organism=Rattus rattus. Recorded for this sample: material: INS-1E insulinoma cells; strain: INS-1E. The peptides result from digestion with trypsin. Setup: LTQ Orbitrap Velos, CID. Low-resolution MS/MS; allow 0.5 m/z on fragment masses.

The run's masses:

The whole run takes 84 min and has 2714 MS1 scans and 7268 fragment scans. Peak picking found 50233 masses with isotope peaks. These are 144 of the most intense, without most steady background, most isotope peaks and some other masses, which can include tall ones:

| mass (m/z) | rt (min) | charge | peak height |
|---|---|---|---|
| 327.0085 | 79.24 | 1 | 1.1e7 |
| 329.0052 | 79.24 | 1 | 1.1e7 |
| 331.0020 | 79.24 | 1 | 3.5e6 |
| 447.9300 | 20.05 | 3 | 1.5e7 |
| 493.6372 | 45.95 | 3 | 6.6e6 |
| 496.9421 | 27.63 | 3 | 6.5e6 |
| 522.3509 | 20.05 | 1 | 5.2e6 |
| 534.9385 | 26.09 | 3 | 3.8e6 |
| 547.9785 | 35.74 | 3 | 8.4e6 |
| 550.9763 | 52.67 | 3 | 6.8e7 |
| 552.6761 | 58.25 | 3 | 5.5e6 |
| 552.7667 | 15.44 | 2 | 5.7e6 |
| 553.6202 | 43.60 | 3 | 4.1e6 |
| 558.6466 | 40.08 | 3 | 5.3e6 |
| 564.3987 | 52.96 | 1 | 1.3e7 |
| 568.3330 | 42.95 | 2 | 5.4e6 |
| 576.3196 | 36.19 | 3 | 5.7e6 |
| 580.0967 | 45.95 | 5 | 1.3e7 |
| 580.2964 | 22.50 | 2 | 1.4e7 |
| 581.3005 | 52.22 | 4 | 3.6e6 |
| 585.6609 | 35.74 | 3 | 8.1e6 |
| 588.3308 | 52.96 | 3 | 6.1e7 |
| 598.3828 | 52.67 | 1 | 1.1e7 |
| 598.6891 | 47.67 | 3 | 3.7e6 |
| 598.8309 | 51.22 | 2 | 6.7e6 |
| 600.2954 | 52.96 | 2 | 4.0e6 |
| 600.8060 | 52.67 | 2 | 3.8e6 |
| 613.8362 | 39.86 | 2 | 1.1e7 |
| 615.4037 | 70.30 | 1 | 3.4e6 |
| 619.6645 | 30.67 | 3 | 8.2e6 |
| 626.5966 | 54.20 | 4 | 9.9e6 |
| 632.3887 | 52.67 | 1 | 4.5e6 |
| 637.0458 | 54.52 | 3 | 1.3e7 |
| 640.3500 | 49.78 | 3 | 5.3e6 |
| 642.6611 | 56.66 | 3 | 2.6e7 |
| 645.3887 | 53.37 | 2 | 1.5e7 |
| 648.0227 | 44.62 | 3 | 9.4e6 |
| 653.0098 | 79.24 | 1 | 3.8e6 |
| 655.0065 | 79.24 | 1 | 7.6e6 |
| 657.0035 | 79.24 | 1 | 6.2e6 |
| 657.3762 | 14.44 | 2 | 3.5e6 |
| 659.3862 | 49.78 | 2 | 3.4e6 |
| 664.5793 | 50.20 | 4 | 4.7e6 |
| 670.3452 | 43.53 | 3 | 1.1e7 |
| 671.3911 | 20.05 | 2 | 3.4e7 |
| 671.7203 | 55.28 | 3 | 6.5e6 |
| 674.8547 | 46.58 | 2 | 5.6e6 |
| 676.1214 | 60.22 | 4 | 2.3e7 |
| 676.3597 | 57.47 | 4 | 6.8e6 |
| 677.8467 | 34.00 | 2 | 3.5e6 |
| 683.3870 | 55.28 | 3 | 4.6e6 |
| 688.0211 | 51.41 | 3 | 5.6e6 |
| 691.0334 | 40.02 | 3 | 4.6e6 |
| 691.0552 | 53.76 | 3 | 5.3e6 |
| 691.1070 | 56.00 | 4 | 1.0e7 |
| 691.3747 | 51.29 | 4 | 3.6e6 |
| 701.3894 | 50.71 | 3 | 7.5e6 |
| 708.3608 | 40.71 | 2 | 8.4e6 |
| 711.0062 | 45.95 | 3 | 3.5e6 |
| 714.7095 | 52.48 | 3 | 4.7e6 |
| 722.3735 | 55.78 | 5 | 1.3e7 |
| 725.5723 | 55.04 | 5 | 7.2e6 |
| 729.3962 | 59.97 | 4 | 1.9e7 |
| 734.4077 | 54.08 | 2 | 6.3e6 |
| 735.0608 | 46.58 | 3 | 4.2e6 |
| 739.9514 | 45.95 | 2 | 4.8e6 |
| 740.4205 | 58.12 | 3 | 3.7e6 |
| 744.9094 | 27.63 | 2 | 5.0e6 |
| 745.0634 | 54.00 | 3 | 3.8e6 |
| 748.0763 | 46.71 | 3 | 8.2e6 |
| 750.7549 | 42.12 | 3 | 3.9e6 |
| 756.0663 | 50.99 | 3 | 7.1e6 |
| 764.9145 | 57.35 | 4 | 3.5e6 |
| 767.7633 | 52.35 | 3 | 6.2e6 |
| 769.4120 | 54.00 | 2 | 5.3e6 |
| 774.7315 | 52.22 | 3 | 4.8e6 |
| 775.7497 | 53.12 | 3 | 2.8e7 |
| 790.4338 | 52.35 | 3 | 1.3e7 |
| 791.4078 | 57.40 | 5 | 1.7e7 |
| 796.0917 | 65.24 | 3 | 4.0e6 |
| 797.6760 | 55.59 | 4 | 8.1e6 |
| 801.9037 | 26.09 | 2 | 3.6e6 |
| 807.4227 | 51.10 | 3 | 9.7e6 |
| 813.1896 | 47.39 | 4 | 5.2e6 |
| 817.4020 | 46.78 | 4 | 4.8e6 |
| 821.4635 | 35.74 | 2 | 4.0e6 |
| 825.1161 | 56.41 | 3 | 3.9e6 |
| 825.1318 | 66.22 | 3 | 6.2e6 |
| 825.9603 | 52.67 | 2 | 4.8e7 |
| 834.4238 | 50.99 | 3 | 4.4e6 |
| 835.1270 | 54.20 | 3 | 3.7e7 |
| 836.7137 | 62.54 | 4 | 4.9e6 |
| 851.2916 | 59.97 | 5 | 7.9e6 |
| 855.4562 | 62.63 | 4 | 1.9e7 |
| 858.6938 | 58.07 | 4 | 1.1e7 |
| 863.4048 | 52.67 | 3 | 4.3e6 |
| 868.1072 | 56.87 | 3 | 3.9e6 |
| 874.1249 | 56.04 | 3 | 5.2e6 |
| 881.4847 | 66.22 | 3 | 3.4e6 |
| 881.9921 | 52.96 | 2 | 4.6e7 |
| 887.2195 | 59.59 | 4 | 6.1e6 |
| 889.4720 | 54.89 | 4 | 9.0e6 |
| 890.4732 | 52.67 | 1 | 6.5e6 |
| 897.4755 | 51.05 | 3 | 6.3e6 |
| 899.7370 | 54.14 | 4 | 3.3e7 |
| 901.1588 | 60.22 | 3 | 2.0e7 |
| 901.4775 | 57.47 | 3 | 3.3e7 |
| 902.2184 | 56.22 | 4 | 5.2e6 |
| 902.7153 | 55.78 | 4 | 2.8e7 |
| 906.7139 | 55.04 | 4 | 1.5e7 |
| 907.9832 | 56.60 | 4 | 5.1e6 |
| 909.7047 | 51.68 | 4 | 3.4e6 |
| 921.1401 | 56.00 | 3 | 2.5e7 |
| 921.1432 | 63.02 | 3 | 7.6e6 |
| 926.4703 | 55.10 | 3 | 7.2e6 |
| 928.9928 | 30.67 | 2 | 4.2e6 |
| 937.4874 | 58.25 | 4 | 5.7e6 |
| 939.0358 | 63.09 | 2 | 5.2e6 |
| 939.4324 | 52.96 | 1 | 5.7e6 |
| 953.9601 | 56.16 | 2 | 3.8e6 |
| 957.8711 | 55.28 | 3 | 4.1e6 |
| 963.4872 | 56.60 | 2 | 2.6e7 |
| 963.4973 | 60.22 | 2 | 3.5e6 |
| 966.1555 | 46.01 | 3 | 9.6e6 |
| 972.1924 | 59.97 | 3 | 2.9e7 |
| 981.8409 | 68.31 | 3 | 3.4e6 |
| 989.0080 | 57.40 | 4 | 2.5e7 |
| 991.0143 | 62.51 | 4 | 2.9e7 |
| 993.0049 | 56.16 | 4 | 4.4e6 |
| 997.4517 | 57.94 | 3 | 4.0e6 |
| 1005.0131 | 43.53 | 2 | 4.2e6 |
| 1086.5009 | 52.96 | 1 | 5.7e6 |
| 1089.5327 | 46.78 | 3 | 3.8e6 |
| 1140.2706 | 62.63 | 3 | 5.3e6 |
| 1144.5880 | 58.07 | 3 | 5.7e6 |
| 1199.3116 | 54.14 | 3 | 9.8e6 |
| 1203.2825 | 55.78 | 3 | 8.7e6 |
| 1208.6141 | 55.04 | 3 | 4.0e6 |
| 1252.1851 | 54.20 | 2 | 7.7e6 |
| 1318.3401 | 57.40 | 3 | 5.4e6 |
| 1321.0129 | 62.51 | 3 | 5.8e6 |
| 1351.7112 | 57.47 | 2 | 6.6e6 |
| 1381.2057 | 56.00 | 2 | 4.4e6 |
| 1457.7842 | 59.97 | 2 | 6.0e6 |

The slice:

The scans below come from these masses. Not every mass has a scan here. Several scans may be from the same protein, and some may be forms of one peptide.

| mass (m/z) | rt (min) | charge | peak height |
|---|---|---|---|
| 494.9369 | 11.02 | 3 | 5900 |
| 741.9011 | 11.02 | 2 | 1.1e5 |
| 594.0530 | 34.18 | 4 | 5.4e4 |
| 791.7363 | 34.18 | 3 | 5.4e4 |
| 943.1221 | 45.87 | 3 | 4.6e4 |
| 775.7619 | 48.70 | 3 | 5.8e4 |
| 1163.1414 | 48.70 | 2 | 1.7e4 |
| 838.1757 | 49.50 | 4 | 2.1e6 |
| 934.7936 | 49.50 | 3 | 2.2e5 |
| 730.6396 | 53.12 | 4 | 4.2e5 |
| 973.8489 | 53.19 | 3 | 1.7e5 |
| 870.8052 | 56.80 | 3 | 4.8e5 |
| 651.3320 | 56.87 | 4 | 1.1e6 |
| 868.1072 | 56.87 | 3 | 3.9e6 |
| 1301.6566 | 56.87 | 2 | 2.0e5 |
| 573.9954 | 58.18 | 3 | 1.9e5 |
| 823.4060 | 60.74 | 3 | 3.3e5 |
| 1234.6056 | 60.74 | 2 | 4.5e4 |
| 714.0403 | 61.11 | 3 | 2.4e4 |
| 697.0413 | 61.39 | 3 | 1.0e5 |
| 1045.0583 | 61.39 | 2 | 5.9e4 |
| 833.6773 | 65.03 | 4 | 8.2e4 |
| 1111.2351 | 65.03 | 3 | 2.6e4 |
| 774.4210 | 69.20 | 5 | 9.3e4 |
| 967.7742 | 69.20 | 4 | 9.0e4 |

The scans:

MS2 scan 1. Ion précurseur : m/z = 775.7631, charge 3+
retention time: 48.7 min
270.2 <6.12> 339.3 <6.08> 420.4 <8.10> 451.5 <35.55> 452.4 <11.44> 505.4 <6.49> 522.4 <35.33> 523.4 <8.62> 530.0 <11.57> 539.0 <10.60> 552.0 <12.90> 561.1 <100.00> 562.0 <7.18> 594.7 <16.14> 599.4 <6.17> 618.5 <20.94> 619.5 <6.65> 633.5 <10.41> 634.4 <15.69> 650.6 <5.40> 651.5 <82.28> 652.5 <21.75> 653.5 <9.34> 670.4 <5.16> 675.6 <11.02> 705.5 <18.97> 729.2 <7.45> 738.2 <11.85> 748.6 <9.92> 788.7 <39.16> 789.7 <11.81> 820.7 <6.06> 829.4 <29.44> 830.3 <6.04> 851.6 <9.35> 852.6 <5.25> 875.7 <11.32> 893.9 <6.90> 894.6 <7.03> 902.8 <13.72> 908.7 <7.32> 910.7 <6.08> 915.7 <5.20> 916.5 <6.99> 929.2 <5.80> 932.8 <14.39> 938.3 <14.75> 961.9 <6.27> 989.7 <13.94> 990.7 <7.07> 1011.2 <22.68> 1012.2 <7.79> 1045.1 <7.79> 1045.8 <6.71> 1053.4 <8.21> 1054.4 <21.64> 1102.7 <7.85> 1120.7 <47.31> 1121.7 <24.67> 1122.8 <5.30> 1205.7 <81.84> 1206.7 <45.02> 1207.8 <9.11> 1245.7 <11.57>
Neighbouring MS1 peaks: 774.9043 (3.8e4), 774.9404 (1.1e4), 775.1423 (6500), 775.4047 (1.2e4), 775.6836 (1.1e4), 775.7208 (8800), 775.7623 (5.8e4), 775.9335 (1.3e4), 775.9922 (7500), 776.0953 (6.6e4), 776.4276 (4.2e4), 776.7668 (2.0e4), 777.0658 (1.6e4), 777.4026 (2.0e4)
Assignment: [iTRAQ8plex]-SLLGLSNSEPN[Deamidated]GSIEAK[iTRAQ8plex] (fairly high, 90%)
Source protein: Striatin-3 (Strn3, P58405, Rattus norvegicus)
Fragment ions: 451.5 [y1] | 522.4 [y2] | 651.5 [y3] | 851.6 [y5] | 908.7 [y6] | 1120.7 [y8] | 561.1 [y8++] | 618.5 [b3] | 675.6 [b4] | 788.7 [b5] | 875.7 [b6] | 989.7 [b7] | 539.0 [b8++] | 1205.7 [b9] | 738.2 [b12++] | 902.8 [b15++] | 938.3 [b16++] | 633.5 [y3-H2O] | 634.4 [y3-NH3] | 1102.7 [y8-H2O] | 552.0 [y8-H2O++] | 530.0 [b8-H2O++] | 594.7 [b9-H2O++] | 929.2 [b16-H2O++] | 452.4 [y1 isotope] | 523.4 [y2 isotope] | 619.5 [b3 isotope] | 652.5 [y3 isotope] | 789.7 [b5 isotope] | 852.6 [y5 isotope] | 990.7 [b7 isotope] | 1121.7 [y8 isotope] | 1206.7 [b9 isotope]

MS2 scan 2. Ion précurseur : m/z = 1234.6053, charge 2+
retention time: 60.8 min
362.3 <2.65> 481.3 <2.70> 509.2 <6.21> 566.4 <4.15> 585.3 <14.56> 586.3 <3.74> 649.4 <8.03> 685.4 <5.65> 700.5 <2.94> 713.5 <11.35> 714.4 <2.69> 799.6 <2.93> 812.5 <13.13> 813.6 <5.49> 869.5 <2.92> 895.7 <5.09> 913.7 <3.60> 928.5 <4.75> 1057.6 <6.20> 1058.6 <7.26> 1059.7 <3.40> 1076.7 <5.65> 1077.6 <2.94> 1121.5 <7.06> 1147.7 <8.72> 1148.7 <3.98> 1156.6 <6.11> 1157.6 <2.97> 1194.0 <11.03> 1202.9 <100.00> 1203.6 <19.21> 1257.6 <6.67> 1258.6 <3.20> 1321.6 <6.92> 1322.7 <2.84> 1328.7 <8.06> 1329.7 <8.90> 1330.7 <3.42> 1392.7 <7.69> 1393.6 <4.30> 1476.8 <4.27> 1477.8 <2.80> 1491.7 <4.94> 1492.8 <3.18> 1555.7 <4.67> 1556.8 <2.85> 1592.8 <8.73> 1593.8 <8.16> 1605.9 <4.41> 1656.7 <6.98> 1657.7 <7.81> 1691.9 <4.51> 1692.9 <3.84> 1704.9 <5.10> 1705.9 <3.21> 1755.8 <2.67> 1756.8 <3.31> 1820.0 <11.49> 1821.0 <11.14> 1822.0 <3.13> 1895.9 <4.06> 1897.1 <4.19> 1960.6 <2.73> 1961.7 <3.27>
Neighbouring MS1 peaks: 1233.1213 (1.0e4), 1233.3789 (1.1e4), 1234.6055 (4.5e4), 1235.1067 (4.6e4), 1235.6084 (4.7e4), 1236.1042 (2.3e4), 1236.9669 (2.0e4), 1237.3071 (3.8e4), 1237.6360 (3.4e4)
Assignment: [iTRAQ8plex]-GFGFVTYATVEEVDAAM[Oxidation]NAR (high, 99%)
Source protein: Heterogeneous nuclear ribonucleoprotein A1 (Hnrnpa1, P04256, Rattus norvegicus)
Fragment ions: 649.4 [y6] | 1121.5 [y10] | 1321.6 [y12] | 1392.7 [y13] | 1555.7 [y14] | 1656.7 [y15] | 1755.8 [y16] | 362.3 [b1] | 566.4 [b3] | 713.5 [b4] | 812.5 [b5] | 913.7 [b6] | 1076.7 [b7] | 1147.7 [b8] | 1476.8 [b11] | 1605.9 [b12] | 1704.9 [b13] | 1820.0 [b14] | 1203.6 [y11-NH3] | 869.5 [y16-H2O++] | 895.7 [b6-H2O] | 1058.6 [b7-H2O] | 1329.7 [b10-H2O] | 481.3 [a2] | 685.4 [a4] | 714.4 [b4 isotope] | 813.6 [b5 isotope] | 1059.7 [b7-H2O isotope] | 1077.6 [b7 isotope] | 1148.7 [b8 isotope] | 1322.7 [y12 isotope] | 1330.7 [b10-H2O isotope] | 1393.6 [y13 isotope] | 1477.8 [b11 isotope] | 1556.8 [y14 isotope] | 1657.7 [y15 isotope] | 1705.9 [b13 isotope] | 1756.8 [y16 isotope] | 1821.0 [b14 isotope]

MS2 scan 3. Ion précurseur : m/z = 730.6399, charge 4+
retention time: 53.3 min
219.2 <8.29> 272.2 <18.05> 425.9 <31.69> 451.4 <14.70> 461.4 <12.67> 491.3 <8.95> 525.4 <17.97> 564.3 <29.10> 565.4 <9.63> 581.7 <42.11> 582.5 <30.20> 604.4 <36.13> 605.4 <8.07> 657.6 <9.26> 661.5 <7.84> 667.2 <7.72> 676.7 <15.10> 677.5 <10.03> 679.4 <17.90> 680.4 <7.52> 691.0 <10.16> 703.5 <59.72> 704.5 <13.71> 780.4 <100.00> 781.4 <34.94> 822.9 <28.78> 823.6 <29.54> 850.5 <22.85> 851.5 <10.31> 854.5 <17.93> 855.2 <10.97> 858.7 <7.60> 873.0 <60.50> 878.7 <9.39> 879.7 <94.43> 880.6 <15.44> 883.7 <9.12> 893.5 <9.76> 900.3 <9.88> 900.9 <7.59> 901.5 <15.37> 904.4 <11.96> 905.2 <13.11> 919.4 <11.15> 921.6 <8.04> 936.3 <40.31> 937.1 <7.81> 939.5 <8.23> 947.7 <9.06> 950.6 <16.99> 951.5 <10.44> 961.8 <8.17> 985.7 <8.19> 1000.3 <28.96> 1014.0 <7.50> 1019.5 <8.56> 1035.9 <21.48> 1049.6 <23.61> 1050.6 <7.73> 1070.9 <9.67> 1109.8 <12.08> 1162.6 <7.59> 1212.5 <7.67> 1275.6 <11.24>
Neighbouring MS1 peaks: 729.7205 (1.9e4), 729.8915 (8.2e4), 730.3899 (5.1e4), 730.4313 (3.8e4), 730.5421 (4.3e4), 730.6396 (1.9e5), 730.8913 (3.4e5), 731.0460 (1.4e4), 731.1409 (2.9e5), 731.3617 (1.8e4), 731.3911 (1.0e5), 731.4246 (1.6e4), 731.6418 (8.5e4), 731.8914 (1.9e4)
Assignment: [iTRAQ8plex]-DALVM[Oxidation]AQILK[iTRAQ8plex]DM[Oxidation]GITDYEPR (high, 99%)
Source protein: Transcription initiation factor TFIID subunit 9B (Taf9b, Q62880, Rattus norvegicus)
Fragment ions: 272.2 [y2] | 564.3 [y4] | 679.4 [y5] | 780.4 [y6] | 893.5 [y7] | 950.6 [y8] | 1212.5 [y10] | 822.9 [y11++] | 879.7 [y12++] | 936.3 [y13++] | 1000.3 [y14++] | 667.2 [y14+++] | 1035.9 [y15++] | 691.0 [y15+++] | 491.3 [b2] | 604.4 [b3] | 703.5 [b4] | 850.5 [b5] | 425.9 [b5++] | 921.6 [b6] | 1049.6 [b7] | 1162.6 [b8] | 1275.6 [b9] | 854.5 [b10++] | 985.7 [b12++] | 1014.0 [b13++] | 1070.9 [b14++] | 565.4 [y4 isotope] | 605.4 [b3 isotope] | 680.4 [y5 isotope] | 704.5 [b4 isotope] | 781.4 [y6 isotope] | 851.5 [b5 isotope] | 951.5 [y8 isotope] | 1050.6 [b7 isotope]

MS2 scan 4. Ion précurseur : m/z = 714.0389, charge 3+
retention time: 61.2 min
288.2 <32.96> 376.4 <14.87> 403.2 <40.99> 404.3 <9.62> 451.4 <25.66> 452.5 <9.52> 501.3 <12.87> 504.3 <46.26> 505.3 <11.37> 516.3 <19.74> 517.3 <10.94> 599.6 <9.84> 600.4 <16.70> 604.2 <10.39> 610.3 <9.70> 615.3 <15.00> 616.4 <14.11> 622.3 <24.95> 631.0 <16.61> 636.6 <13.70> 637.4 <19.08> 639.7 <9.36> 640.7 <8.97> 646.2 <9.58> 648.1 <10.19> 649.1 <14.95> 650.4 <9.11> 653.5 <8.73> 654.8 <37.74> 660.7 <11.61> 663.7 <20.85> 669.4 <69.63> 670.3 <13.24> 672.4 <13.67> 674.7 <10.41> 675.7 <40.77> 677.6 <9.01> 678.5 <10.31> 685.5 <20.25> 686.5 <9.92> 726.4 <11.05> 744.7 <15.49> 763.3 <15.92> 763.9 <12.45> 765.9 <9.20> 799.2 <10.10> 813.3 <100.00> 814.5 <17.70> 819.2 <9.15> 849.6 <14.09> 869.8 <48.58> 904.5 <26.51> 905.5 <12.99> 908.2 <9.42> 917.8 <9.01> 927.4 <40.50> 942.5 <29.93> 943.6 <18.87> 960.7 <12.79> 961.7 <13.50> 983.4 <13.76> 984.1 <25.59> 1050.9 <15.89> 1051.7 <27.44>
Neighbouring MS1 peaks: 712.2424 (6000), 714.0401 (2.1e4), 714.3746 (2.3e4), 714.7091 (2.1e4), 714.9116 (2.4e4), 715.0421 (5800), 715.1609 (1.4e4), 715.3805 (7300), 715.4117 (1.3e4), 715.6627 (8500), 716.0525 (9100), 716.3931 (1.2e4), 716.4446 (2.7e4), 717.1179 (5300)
Assignment: [iTRAQ8plex]-AQPVIEFM[Oxidation]C[Carbamidomethyl]EVLDIR (high, 99%)
Source protein: Protein argonaute-1 (Ago1, A0A8I5Y871, Rattus norvegicus)
Fragment ions: 288.2 [y2] | 403.2 [y3] | 516.3 [y4] | 615.3 [y5] | 904.5 [y7] | 376.4 [b1] | 504.3 [b2] | 942.5 [b6] | 763.3 [b10++] | 813.3 [b11++] | 869.8 [b12++] | 927.4 [b13++] | 726.4 [y6-H2O] | 672.4 [a4] | 404.3 [y3 isotope] | 505.3 [b2 isotope] | 905.5 [y7 isotope] | 943.6 [b6 isotope]

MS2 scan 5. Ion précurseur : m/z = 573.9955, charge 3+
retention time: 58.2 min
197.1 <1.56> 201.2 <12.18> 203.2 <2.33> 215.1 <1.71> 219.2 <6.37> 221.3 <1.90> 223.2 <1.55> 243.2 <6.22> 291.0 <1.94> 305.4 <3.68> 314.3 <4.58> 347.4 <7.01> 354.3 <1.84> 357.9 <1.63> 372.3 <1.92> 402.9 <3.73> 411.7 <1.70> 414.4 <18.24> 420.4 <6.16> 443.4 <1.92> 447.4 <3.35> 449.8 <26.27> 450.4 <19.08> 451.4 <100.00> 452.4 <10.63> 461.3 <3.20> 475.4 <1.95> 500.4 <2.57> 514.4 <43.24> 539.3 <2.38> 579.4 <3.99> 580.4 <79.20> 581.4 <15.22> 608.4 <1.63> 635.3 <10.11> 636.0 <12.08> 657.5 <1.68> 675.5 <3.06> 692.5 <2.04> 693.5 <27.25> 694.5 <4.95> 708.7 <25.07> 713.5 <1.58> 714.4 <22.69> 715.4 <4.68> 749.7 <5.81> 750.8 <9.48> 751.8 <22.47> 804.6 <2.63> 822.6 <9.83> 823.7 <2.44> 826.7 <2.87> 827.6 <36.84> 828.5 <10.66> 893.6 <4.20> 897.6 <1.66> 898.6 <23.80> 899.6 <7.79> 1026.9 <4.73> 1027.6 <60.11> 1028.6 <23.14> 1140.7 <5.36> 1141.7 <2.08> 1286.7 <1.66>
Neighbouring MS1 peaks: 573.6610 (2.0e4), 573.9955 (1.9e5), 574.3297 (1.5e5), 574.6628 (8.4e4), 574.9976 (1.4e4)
Assignment: [iTRAQ8plex]-DFFLAELEK[iTRAQ8plex] (high, 99%)
Source protein: Kalirin (Kalrn, P97924, Rattus norvegicus)
Fragment ions: 451.4 [y1] | 580.4 [y2] | 693.5 [y3] | 347.4 [y3++] | 822.6 [y4] | 893.6 [y5] | 447.4 [y5++] | 420.4 [b1] | 714.4 [b3] | 827.6 [b4] | 414.4 [b4++] | 898.6 [b5] | 449.8 [b5++] | 1027.6 [b6] | 514.4 [b6++] | 1140.7 [b7] | 635.3 [b8++] | 675.5 [y3-H2O] | 804.6 [y4-H2O] | 402.9 [y4-H2O++] | 539.3 [a2] | 452.4 [y1 isotope] | 581.4 [y2 isotope] | 694.5 [y3 isotope] | 715.4 [b3 isotope] | 823.7 [y4 isotope] | 828.5 [b4 isotope] | 899.6 [b5 isotope] | 1028.6 [b6 isotope] | 1141.7 [b7 isotope]

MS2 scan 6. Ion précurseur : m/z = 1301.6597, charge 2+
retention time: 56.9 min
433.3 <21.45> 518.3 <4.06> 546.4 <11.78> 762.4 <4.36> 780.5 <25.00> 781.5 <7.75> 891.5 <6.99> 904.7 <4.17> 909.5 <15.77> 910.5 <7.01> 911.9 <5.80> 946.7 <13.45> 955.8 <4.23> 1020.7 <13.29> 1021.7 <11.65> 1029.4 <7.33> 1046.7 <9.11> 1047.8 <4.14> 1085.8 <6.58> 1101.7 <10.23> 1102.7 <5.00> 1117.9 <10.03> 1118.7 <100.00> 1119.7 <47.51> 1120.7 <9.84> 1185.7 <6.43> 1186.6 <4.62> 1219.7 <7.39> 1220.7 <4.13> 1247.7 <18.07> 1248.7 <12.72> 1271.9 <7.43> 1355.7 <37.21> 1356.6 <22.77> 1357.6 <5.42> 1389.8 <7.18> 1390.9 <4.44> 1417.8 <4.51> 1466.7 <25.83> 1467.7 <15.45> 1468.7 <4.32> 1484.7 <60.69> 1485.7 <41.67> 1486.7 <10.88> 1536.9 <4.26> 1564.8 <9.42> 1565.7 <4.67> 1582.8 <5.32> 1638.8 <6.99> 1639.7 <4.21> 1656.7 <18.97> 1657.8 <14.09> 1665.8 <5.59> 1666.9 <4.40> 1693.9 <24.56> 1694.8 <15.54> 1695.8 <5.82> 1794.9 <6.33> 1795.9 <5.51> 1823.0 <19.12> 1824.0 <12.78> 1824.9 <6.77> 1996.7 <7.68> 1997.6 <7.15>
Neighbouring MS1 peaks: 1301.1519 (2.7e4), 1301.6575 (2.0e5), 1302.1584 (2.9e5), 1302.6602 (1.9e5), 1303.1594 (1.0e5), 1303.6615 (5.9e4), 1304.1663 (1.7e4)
Assignment: [iTRAQ8plex]-QLPFRGDEGIFEESFIEER (high, 99%)
Source protein: RCG36369, isoform CRA_b (rCG_36369, A6IQ98, Rattus norvegicus)
Fragment ions: 780.5 [y6] | 909.5 [y7] | 1185.7 [y9] | 1355.7 [y11] | 1484.7 [y12] | 1656.7 [y14] | 946.7 [b5] | 1118.7 [b7] | 1247.7 [b8] | 1417.8 [b10] | 1564.8 [b11] | 1693.9 [b12] | 1823.0 [b13] | 762.4 [y6-H2O] | 891.5 [y7-H2O] | 1466.7 [y12-H2O] | 1582.8 [y13-NH3] | 1638.8 [y14-H2O] | 1794.9 [y15-H2O] | 1101.7 [b7-NH3] | 518.3 [a2] | 1219.7 [a8] | 1389.8 [a10] | 1536.9 [a11] | 433.3 [b1 or y3] | 546.4 [y4 or b2] | 781.5 [y6 isotope] | 910.5 [y7 isotope] | 1102.7 [b7-NH3 isotope] | 1119.7 [b7 isotope] | 1186.6 [y9 isotope] | 1248.7 [b8 isotope] | 1356.6 [y11 isotope] | 1485.7 [y12 isotope] | 1565.7 [b11 isotope] | 1657.8 [y14 isotope] | 1694.8 [b12 isotope] | 1824.0 [b13 isotope]

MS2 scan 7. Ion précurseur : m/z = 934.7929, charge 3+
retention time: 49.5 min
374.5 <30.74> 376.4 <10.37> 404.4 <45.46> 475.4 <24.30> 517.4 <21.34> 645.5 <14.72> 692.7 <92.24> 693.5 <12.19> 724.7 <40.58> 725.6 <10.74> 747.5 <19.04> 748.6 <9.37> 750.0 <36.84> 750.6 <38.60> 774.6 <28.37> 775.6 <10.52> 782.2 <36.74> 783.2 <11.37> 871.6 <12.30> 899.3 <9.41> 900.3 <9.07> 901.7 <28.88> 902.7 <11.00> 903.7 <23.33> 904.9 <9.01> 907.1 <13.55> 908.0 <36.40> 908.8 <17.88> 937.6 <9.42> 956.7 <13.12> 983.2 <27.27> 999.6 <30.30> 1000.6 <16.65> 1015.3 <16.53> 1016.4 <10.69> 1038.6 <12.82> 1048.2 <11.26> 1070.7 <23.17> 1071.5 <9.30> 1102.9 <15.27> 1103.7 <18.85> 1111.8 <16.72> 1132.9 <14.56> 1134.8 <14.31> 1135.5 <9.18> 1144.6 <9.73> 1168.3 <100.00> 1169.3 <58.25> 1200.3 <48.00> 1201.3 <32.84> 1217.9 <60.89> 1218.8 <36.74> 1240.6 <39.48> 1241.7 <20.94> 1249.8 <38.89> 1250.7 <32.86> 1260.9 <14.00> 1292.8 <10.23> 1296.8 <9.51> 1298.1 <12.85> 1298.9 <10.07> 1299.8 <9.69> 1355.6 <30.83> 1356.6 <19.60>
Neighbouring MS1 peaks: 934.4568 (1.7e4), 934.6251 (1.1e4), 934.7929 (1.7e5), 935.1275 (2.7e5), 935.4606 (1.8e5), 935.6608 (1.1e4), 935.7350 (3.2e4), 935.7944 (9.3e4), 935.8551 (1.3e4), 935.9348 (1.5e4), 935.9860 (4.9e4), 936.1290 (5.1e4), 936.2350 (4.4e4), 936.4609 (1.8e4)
Assignment: [iTRAQ8plex]-VLQEYTSDDM[Oxidation]NVAPGDRVW[Dioxidation]VR (low, 55%); [iTRAQ8plex]-VLQEYTSDDMNVAP[Oxidation]GDRVW[Dioxidation]VR (very low, 25%)
Source protein: Brefeldin A-inhibited guanine nucleotide-exchange protein 2 (Arfgef2, Q7TSU1, Rattus norvegicus)
Fragment ions, taking the likeliest candidate: 747.5 [y5] | 374.5 [y5++] | 724.7 [y12++] | 782.2 [y13++] | 1015.3 [y17++] | 1200.3 [y20++] | 404.4 [b1] | 517.4 [b2] | 645.5 [b3] | 774.6 [b4] | 937.6 [b5] | 1038.6 [b6] | 1240.6 [b8] | 1355.6 [b9] | 376.4 [a1] | 1070.7 [y9-NH3 or y18-H2O++] | 748.6 [y5 isotope] | 775.6 [b4 isotope] | 1241.7 [b8 isotope] | 1356.6 [b9 isotope]

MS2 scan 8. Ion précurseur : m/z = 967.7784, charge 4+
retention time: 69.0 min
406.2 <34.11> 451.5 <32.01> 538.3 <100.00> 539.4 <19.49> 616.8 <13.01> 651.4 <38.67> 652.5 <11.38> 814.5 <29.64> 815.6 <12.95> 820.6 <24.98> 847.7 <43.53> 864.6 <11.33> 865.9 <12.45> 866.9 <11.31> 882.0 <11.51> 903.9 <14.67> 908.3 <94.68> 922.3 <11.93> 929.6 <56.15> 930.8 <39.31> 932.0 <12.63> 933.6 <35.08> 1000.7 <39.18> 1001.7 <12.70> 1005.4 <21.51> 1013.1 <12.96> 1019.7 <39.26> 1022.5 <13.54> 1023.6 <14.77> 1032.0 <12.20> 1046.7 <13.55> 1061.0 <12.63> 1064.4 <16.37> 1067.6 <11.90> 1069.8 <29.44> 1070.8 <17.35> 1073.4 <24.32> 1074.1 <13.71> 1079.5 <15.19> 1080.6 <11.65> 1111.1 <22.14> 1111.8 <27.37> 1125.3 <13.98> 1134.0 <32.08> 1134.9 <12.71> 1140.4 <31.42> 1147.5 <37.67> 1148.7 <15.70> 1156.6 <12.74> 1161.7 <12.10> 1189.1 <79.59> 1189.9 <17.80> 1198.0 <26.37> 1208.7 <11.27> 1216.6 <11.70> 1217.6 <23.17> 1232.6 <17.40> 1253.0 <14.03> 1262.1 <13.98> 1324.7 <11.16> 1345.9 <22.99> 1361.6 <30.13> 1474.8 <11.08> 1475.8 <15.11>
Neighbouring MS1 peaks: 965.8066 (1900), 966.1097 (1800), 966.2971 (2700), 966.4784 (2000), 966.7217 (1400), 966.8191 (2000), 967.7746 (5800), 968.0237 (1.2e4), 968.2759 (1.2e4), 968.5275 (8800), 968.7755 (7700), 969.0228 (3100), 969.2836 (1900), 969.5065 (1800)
Assignment: [iTRAQ8plex]-TPM[Oxidation]GIILDALEQQEDSINK[iTRAQ8plex]FADYISK[iTRAQ8plex] (high, 99%)
Source protein: PRA1 family protein 3 (Arl6ip5, Q9ES40, Rattus norvegicus)
Fragment ions: 451.5 [y1] | 538.3 [y2] | 651.4 [y3] | 814.5 [y4] | 929.6 [y5] | 1000.7 [y6] | 1147.5 [y7] | 847.7 [y9++] | 1069.8 [y13++] | 1134.0 [y14++] | 1198.0 [y15++] | 1262.1 [y16++] | 406.2 [b1] | 820.6 [b5] | 933.6 [b6] | 1046.7 [b7] | 1161.7 [b8] | 1232.6 [b9] | 1474.8 [b11] | 865.9 [b13++] | 1032.0 [b16++] | 1361.6 [b19++] | 1022.5 [b16-H2O++] | 539.4 [y2 isotope] | 652.5 [y3 isotope] | 815.6 [y4 isotope] | 1001.7 [y6 isotope] | 1148.7 [y7 isotope]

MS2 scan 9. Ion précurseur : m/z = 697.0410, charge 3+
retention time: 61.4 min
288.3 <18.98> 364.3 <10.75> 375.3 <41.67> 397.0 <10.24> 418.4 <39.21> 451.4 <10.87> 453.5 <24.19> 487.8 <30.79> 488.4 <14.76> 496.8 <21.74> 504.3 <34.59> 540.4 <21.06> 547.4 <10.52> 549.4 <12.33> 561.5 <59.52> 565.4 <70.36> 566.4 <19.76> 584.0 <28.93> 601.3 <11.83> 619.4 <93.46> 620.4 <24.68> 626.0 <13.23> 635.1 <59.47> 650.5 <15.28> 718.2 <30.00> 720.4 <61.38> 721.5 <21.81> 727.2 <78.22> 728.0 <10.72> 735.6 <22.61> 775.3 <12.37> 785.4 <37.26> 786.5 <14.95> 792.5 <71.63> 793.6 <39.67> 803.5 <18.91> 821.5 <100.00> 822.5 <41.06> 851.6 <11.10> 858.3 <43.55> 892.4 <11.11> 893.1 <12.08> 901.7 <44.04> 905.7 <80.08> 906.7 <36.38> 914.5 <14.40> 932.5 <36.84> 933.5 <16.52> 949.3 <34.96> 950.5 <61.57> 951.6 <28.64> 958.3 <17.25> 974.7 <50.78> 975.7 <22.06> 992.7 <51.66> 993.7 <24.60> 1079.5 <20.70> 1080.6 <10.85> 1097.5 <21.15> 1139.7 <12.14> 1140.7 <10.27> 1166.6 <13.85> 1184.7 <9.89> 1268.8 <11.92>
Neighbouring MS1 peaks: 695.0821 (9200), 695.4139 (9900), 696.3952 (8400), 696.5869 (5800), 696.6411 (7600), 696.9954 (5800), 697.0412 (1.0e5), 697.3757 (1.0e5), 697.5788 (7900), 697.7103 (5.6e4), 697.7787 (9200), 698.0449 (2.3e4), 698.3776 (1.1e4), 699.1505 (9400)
Assignment: [iTRAQ8plex]-LFIGGLSFETTDESLR (high, 99%)
Source protein: Heterogeneous nuclear ribonucleoprotein A1 (Hnrnpa1, P04256, Rattus norvegicus)
Fragment ions: 288.3 [y2] | 375.3 [y3] | 504.3 [y4] | 619.4 [y5] | 720.4 [y6] | 821.5 [y7] | 950.5 [y8] | 1097.5 [y9] | 549.4 [y9++] | 1184.7 [y10] | 418.4 [b1] | 565.4 [b2] | 735.6 [b4] | 792.5 [b5] | 905.7 [b6] | 453.5 [b6++] | 992.7 [b7] | 1139.7 [b8] | 1268.8 [b9] | 635.1 [b9++] | 858.3 [b13++] | 901.7 [b14++] | 958.3 [b15++] | 601.3 [y5-H2O] | 803.5 [y7-H2O] | 1079.5 [y9-H2O] | 540.4 [y9-H2O++] | 1166.6 [y10-H2O] | 584.0 [y10-H2O++] | 547.4 [b2-H2O] | 561.5 [b8-H2O++] | 626.0 [b9-H2O++] | 727.2 [b11-H2O++] | 650.5 [a3] | 566.4 [b2 isotope] | 620.4 [y5 isotope] | 721.5 [y6 isotope] | 822.5 [y7 isotope] | 906.7 [b6 isotope] | 951.6 [y8 isotope] | 993.7 [b7 isotope] | 1080.6 [y9-H2O isotope] | 1140.7 [b8 isotope]

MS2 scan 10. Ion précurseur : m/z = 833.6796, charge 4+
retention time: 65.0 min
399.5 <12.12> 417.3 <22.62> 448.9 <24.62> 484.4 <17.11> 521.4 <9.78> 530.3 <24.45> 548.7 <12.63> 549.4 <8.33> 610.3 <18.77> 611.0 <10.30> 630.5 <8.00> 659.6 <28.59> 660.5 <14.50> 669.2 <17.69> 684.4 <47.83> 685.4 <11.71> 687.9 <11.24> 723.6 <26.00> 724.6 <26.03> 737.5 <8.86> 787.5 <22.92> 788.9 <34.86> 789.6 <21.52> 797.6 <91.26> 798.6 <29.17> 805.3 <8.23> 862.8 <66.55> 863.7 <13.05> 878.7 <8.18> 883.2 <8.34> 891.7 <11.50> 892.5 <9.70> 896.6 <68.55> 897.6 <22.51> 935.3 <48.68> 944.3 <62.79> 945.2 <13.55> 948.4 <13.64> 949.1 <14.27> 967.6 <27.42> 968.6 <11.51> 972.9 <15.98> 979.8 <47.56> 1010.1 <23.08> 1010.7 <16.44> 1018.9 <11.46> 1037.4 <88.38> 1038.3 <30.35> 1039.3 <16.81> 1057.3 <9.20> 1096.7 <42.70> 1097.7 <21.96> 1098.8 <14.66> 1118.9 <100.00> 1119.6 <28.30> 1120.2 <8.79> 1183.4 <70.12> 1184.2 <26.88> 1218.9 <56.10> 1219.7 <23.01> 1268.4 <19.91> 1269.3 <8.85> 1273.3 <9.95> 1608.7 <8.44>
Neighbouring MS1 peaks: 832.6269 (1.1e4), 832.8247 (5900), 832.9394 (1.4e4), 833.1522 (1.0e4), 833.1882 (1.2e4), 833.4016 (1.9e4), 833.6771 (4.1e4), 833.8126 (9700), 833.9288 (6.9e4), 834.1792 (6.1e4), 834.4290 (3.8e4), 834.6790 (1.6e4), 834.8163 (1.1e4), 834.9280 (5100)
Assignment: [iTRAQ8plex]-SEYIVAEYDAYFEEVK[iTRAQ8plex]QEINQR (high, 99%)
Source protein: Kalirin (Kalrn, P97924, Rattus norvegicus)
Fragment ions: 417.3 [y3] | 530.3 [y4] | 787.5 [y6] | 724.6 [y9++] | 862.8 [y11++] | 944.3 [y12++] | 979.8 [y13++] | 1037.4 [y14++] | 1118.9 [y15++] | 1183.4 [y16++] | 1218.9 [y17++] | 1268.4 [y18++] | 521.4 [b2] | 684.4 [b3] | 797.6 [b4] | 896.6 [b5] | 967.6 [b6] | 1096.7 [b7] | 630.5 [b8++] | 723.6 [b10++] | 805.3 [b11++] | 878.7 [b12++] | 1057.3 [b15++] | 1273.3 [b16++] | 685.4 [b3 isotope] | 798.6 [b4 isotope] | 897.6 [b5 isotope] | 968.6 [b6 isotope] | 1097.7 [b7 isotope]

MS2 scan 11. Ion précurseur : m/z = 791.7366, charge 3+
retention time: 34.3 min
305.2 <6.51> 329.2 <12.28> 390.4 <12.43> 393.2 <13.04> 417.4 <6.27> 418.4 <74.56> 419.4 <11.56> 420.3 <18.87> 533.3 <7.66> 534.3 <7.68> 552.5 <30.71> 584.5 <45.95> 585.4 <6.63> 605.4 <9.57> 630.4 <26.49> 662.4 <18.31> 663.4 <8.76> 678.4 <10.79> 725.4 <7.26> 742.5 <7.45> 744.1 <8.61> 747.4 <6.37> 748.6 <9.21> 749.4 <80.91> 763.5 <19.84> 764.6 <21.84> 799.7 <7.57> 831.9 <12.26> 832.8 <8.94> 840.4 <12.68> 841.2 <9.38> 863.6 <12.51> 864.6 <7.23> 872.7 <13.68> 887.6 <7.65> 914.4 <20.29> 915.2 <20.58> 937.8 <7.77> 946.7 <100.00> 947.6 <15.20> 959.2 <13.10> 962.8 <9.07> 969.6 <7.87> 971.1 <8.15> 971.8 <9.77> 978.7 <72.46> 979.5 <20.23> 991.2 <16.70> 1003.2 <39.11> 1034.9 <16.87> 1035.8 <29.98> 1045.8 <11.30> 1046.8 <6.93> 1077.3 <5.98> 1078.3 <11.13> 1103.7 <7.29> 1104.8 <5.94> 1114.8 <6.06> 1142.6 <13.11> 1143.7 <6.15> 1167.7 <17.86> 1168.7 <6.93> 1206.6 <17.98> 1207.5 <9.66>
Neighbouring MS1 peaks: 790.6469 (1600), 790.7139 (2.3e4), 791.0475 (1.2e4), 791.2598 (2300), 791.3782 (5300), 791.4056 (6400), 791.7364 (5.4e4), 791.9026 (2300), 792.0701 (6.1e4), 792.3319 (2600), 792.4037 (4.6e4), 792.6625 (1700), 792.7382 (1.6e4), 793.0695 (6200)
Assignment: [iTRAQ8plex]-LPDQEM[Oxidation]GDGK[iTRAQ8plex]GLDM[Oxidation]AR (fairly high, 90%)
Source protein: Brefeldin A-inhibited guanine nucleotide-exchange protein 2 (Arfgef2, Q7TSU1, Rattus norvegicus)
Fragment ions: 393.2 [y3] | 678.4 [y6] | 1167.7 [y8] | 584.5 [y8++] | 744.1 [y11++] | 872.7 [y13++] | 978.7 [y15++] | 418.4 [b1] | 630.4 [b3] | 887.6 [b5] | 1206.6 [b8] | 991.2 [b13++] | 863.6 [y13-H2O++] | 969.6 [y15-H2O++] | 390.4 [a1] | 419.4 [b1 isotope] | 1168.7 [y8 isotope] | 1207.5 [b8 isotope]

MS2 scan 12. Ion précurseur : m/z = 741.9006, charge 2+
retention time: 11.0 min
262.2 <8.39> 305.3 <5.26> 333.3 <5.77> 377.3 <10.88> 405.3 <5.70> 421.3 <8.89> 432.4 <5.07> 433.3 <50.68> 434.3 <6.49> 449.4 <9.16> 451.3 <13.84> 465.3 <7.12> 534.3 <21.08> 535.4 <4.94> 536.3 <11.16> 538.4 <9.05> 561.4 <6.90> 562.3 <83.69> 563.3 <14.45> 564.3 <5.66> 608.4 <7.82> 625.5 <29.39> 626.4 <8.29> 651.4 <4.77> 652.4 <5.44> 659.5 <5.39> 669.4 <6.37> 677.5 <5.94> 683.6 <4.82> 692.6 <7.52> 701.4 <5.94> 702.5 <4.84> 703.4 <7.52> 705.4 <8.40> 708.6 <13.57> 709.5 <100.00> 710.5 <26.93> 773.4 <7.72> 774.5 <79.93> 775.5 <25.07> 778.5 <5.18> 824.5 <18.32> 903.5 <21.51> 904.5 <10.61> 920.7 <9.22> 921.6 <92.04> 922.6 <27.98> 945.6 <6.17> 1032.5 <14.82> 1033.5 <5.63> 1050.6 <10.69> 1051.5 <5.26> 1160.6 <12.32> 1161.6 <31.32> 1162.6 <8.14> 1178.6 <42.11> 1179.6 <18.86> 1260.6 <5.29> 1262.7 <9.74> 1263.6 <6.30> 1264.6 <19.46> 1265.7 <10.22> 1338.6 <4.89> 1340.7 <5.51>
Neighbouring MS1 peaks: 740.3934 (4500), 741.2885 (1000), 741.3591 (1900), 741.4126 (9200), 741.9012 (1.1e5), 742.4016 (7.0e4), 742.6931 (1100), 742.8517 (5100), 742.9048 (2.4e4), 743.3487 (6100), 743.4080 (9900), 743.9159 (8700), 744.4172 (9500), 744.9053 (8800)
Assignment: [iTRAQ8plex]-QEPN[Deamidated]GNSK[iTRAQ8plex] (high, 98%)
Source protein: Transmembrane protein 87A (Predicted) (Tmem87a, A6HPI7, Rattus norvegicus)
Fragment ions: 451.3 [y1] | 538.4 [y2] | 652.4 [y3] | 709.5 [y4] | 824.5 [y5] | 921.6 [y6] | 1050.6 [y7] | 433.3 [b1] | 562.3 [b2] | 659.5 [b3] | 774.5 [b4] | 945.6 [b6] | 1032.5 [b7] | 692.6 [y4-NH3] | 903.5 [y6-H2O] | 405.3 [a1] | 534.3 [a2] | 563.3 [b2 isotope] | 710.5 [y4 isotope] | 775.5 [b4 isotope] | 922.6 [y6 isotope] | 1051.5 [y7 isotope]

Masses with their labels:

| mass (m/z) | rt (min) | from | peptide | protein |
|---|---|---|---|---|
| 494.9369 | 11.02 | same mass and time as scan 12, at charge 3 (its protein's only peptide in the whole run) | [iTRAQ8plex]-QEPN[Deamidated]GNSK[iTRAQ8plex] | Tmem87a (rests on one peptide) |
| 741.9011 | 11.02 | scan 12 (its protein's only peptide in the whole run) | [iTRAQ8plex]-QEPN[Deamidated]GNSK[iTRAQ8plex] | Tmem87a (rests on one peptide) |
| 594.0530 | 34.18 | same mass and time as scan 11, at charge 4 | [iTRAQ8plex]-LPDQEM[Oxidation]GDGK[iTRAQ8plex]GLDM[Oxidation]AR | Arfgef2 |
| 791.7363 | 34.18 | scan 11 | [iTRAQ8plex]-LPDQEM[Oxidation]GDGK[iTRAQ8plex]GLDM[Oxidation]AR | Arfgef2 |
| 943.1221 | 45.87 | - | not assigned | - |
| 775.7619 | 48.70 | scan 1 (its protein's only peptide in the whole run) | [iTRAQ8plex]-SLLGLSNSEPN[Deamidated]GSIEAK[iTRAQ8plex] | Strn3 (rests on one peptide) |
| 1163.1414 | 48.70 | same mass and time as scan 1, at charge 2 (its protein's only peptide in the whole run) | [iTRAQ8plex]-SLLGLSNSEPN[Deamidated]GSIEAK[iTRAQ8plex] | Strn3 (rests on one peptide) |
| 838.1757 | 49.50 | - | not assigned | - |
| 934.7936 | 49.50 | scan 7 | [iTRAQ8plex]-VLQEYTSDDM[Oxidation]NVAPGDRVW[Dioxidation]VR (site uncertain) | Arfgef2 |
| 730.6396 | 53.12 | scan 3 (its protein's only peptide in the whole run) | [iTRAQ8plex]-DALVM[Oxidation]AQILK[iTRAQ8plex]DM[Oxidation]GITDYEPR | Taf9b (rests on one peptide) |
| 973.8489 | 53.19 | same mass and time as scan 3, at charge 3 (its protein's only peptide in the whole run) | [iTRAQ8plex]-DALVM[Oxidation]AQILK[iTRAQ8plex]DM[Oxidation]GITDYEPR | Taf9b (rests on one peptide) |
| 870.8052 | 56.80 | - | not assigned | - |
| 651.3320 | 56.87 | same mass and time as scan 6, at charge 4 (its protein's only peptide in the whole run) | [iTRAQ8plex]-QLPFRGDEGIFEESFIEER | RCG36369, isoform CRA_b (A6IQ98) (rests on one peptide) |
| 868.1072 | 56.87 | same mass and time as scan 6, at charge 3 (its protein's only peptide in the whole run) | [iTRAQ8plex]-QLPFRGDEGIFEESFIEER | RCG36369, isoform CRA_b (A6IQ98) (rests on one peptide) |
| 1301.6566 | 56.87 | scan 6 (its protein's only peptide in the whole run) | [iTRAQ8plex]-QLPFRGDEGIFEESFIEER | RCG36369, isoform CRA_b (A6IQ98) (rests on one peptide) |
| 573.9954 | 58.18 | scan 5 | [iTRAQ8plex]-DFFLAELEK[iTRAQ8plex] | Kalrn |
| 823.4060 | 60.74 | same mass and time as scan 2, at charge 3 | [iTRAQ8plex]-GFGFVTYATVEEVDAAM[Oxidation]NAR | Hnrnpa1 |
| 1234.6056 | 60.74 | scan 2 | [iTRAQ8plex]-GFGFVTYATVEEVDAAM[Oxidation]NAR | Hnrnpa1 |
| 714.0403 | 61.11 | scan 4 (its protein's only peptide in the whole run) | [iTRAQ8plex]-AQPVIEFM[Oxidation]C[Carbamidomethyl]EVLDIR | Ago1 (rests on one peptide) |
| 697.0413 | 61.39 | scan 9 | [iTRAQ8plex]-LFIGGLSFETTDESLR | Hnrnpa1 |
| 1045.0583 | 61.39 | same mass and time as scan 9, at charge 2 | [iTRAQ8plex]-LFIGGLSFETTDESLR | Hnrnpa1 |
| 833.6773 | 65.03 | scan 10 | [iTRAQ8plex]-SEYIVAEYDAYFEEVK[iTRAQ8plex]QEINQR | Kalrn |
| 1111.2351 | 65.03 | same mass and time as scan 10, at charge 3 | [iTRAQ8plex]-SEYIVAEYDAYFEEVK[iTRAQ8plex]QEINQR | Kalrn |
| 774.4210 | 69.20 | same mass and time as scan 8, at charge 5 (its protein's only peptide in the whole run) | [iTRAQ8plex]-TPM[Oxidation]GIILDALEQQEDSINK[iTRAQ8plex]FADYISK[iTRAQ8plex] | Arl6ip5 (rests on one peptide) |
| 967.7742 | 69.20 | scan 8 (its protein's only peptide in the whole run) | [iTRAQ8plex]-TPM[Oxidation]GIILDALEQQEDSINK[iTRAQ8plex]FADYISK[iTRAQ8plex] | Arl6ip5 (rests on one peptide) |

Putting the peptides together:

- Scans 2 and 9: 2 peptides of Heterogeneous nuclear ribonucleoprotein A1 (Hnrnpa1, P04256, Rattus norvegicus). These scans cover residues 16-31 and 56-75 of its 320 residues.
- Scans 5 and 10: 2 peptides of Kalirin (Kalrn, P97924, Rattus norvegicus). These scans cover residues 1960-1968 and 2000-2021 of its 2959 residues.
- Scans 7 and 11: 2 peptides of Brefeldin A-inhibited guanine nucleotide-exchange protein 2 (Arfgef2, Q7TSU1, Rattus norvegicus). These scans cover residues 603-618 and 1314-1334 of its 1791 residues.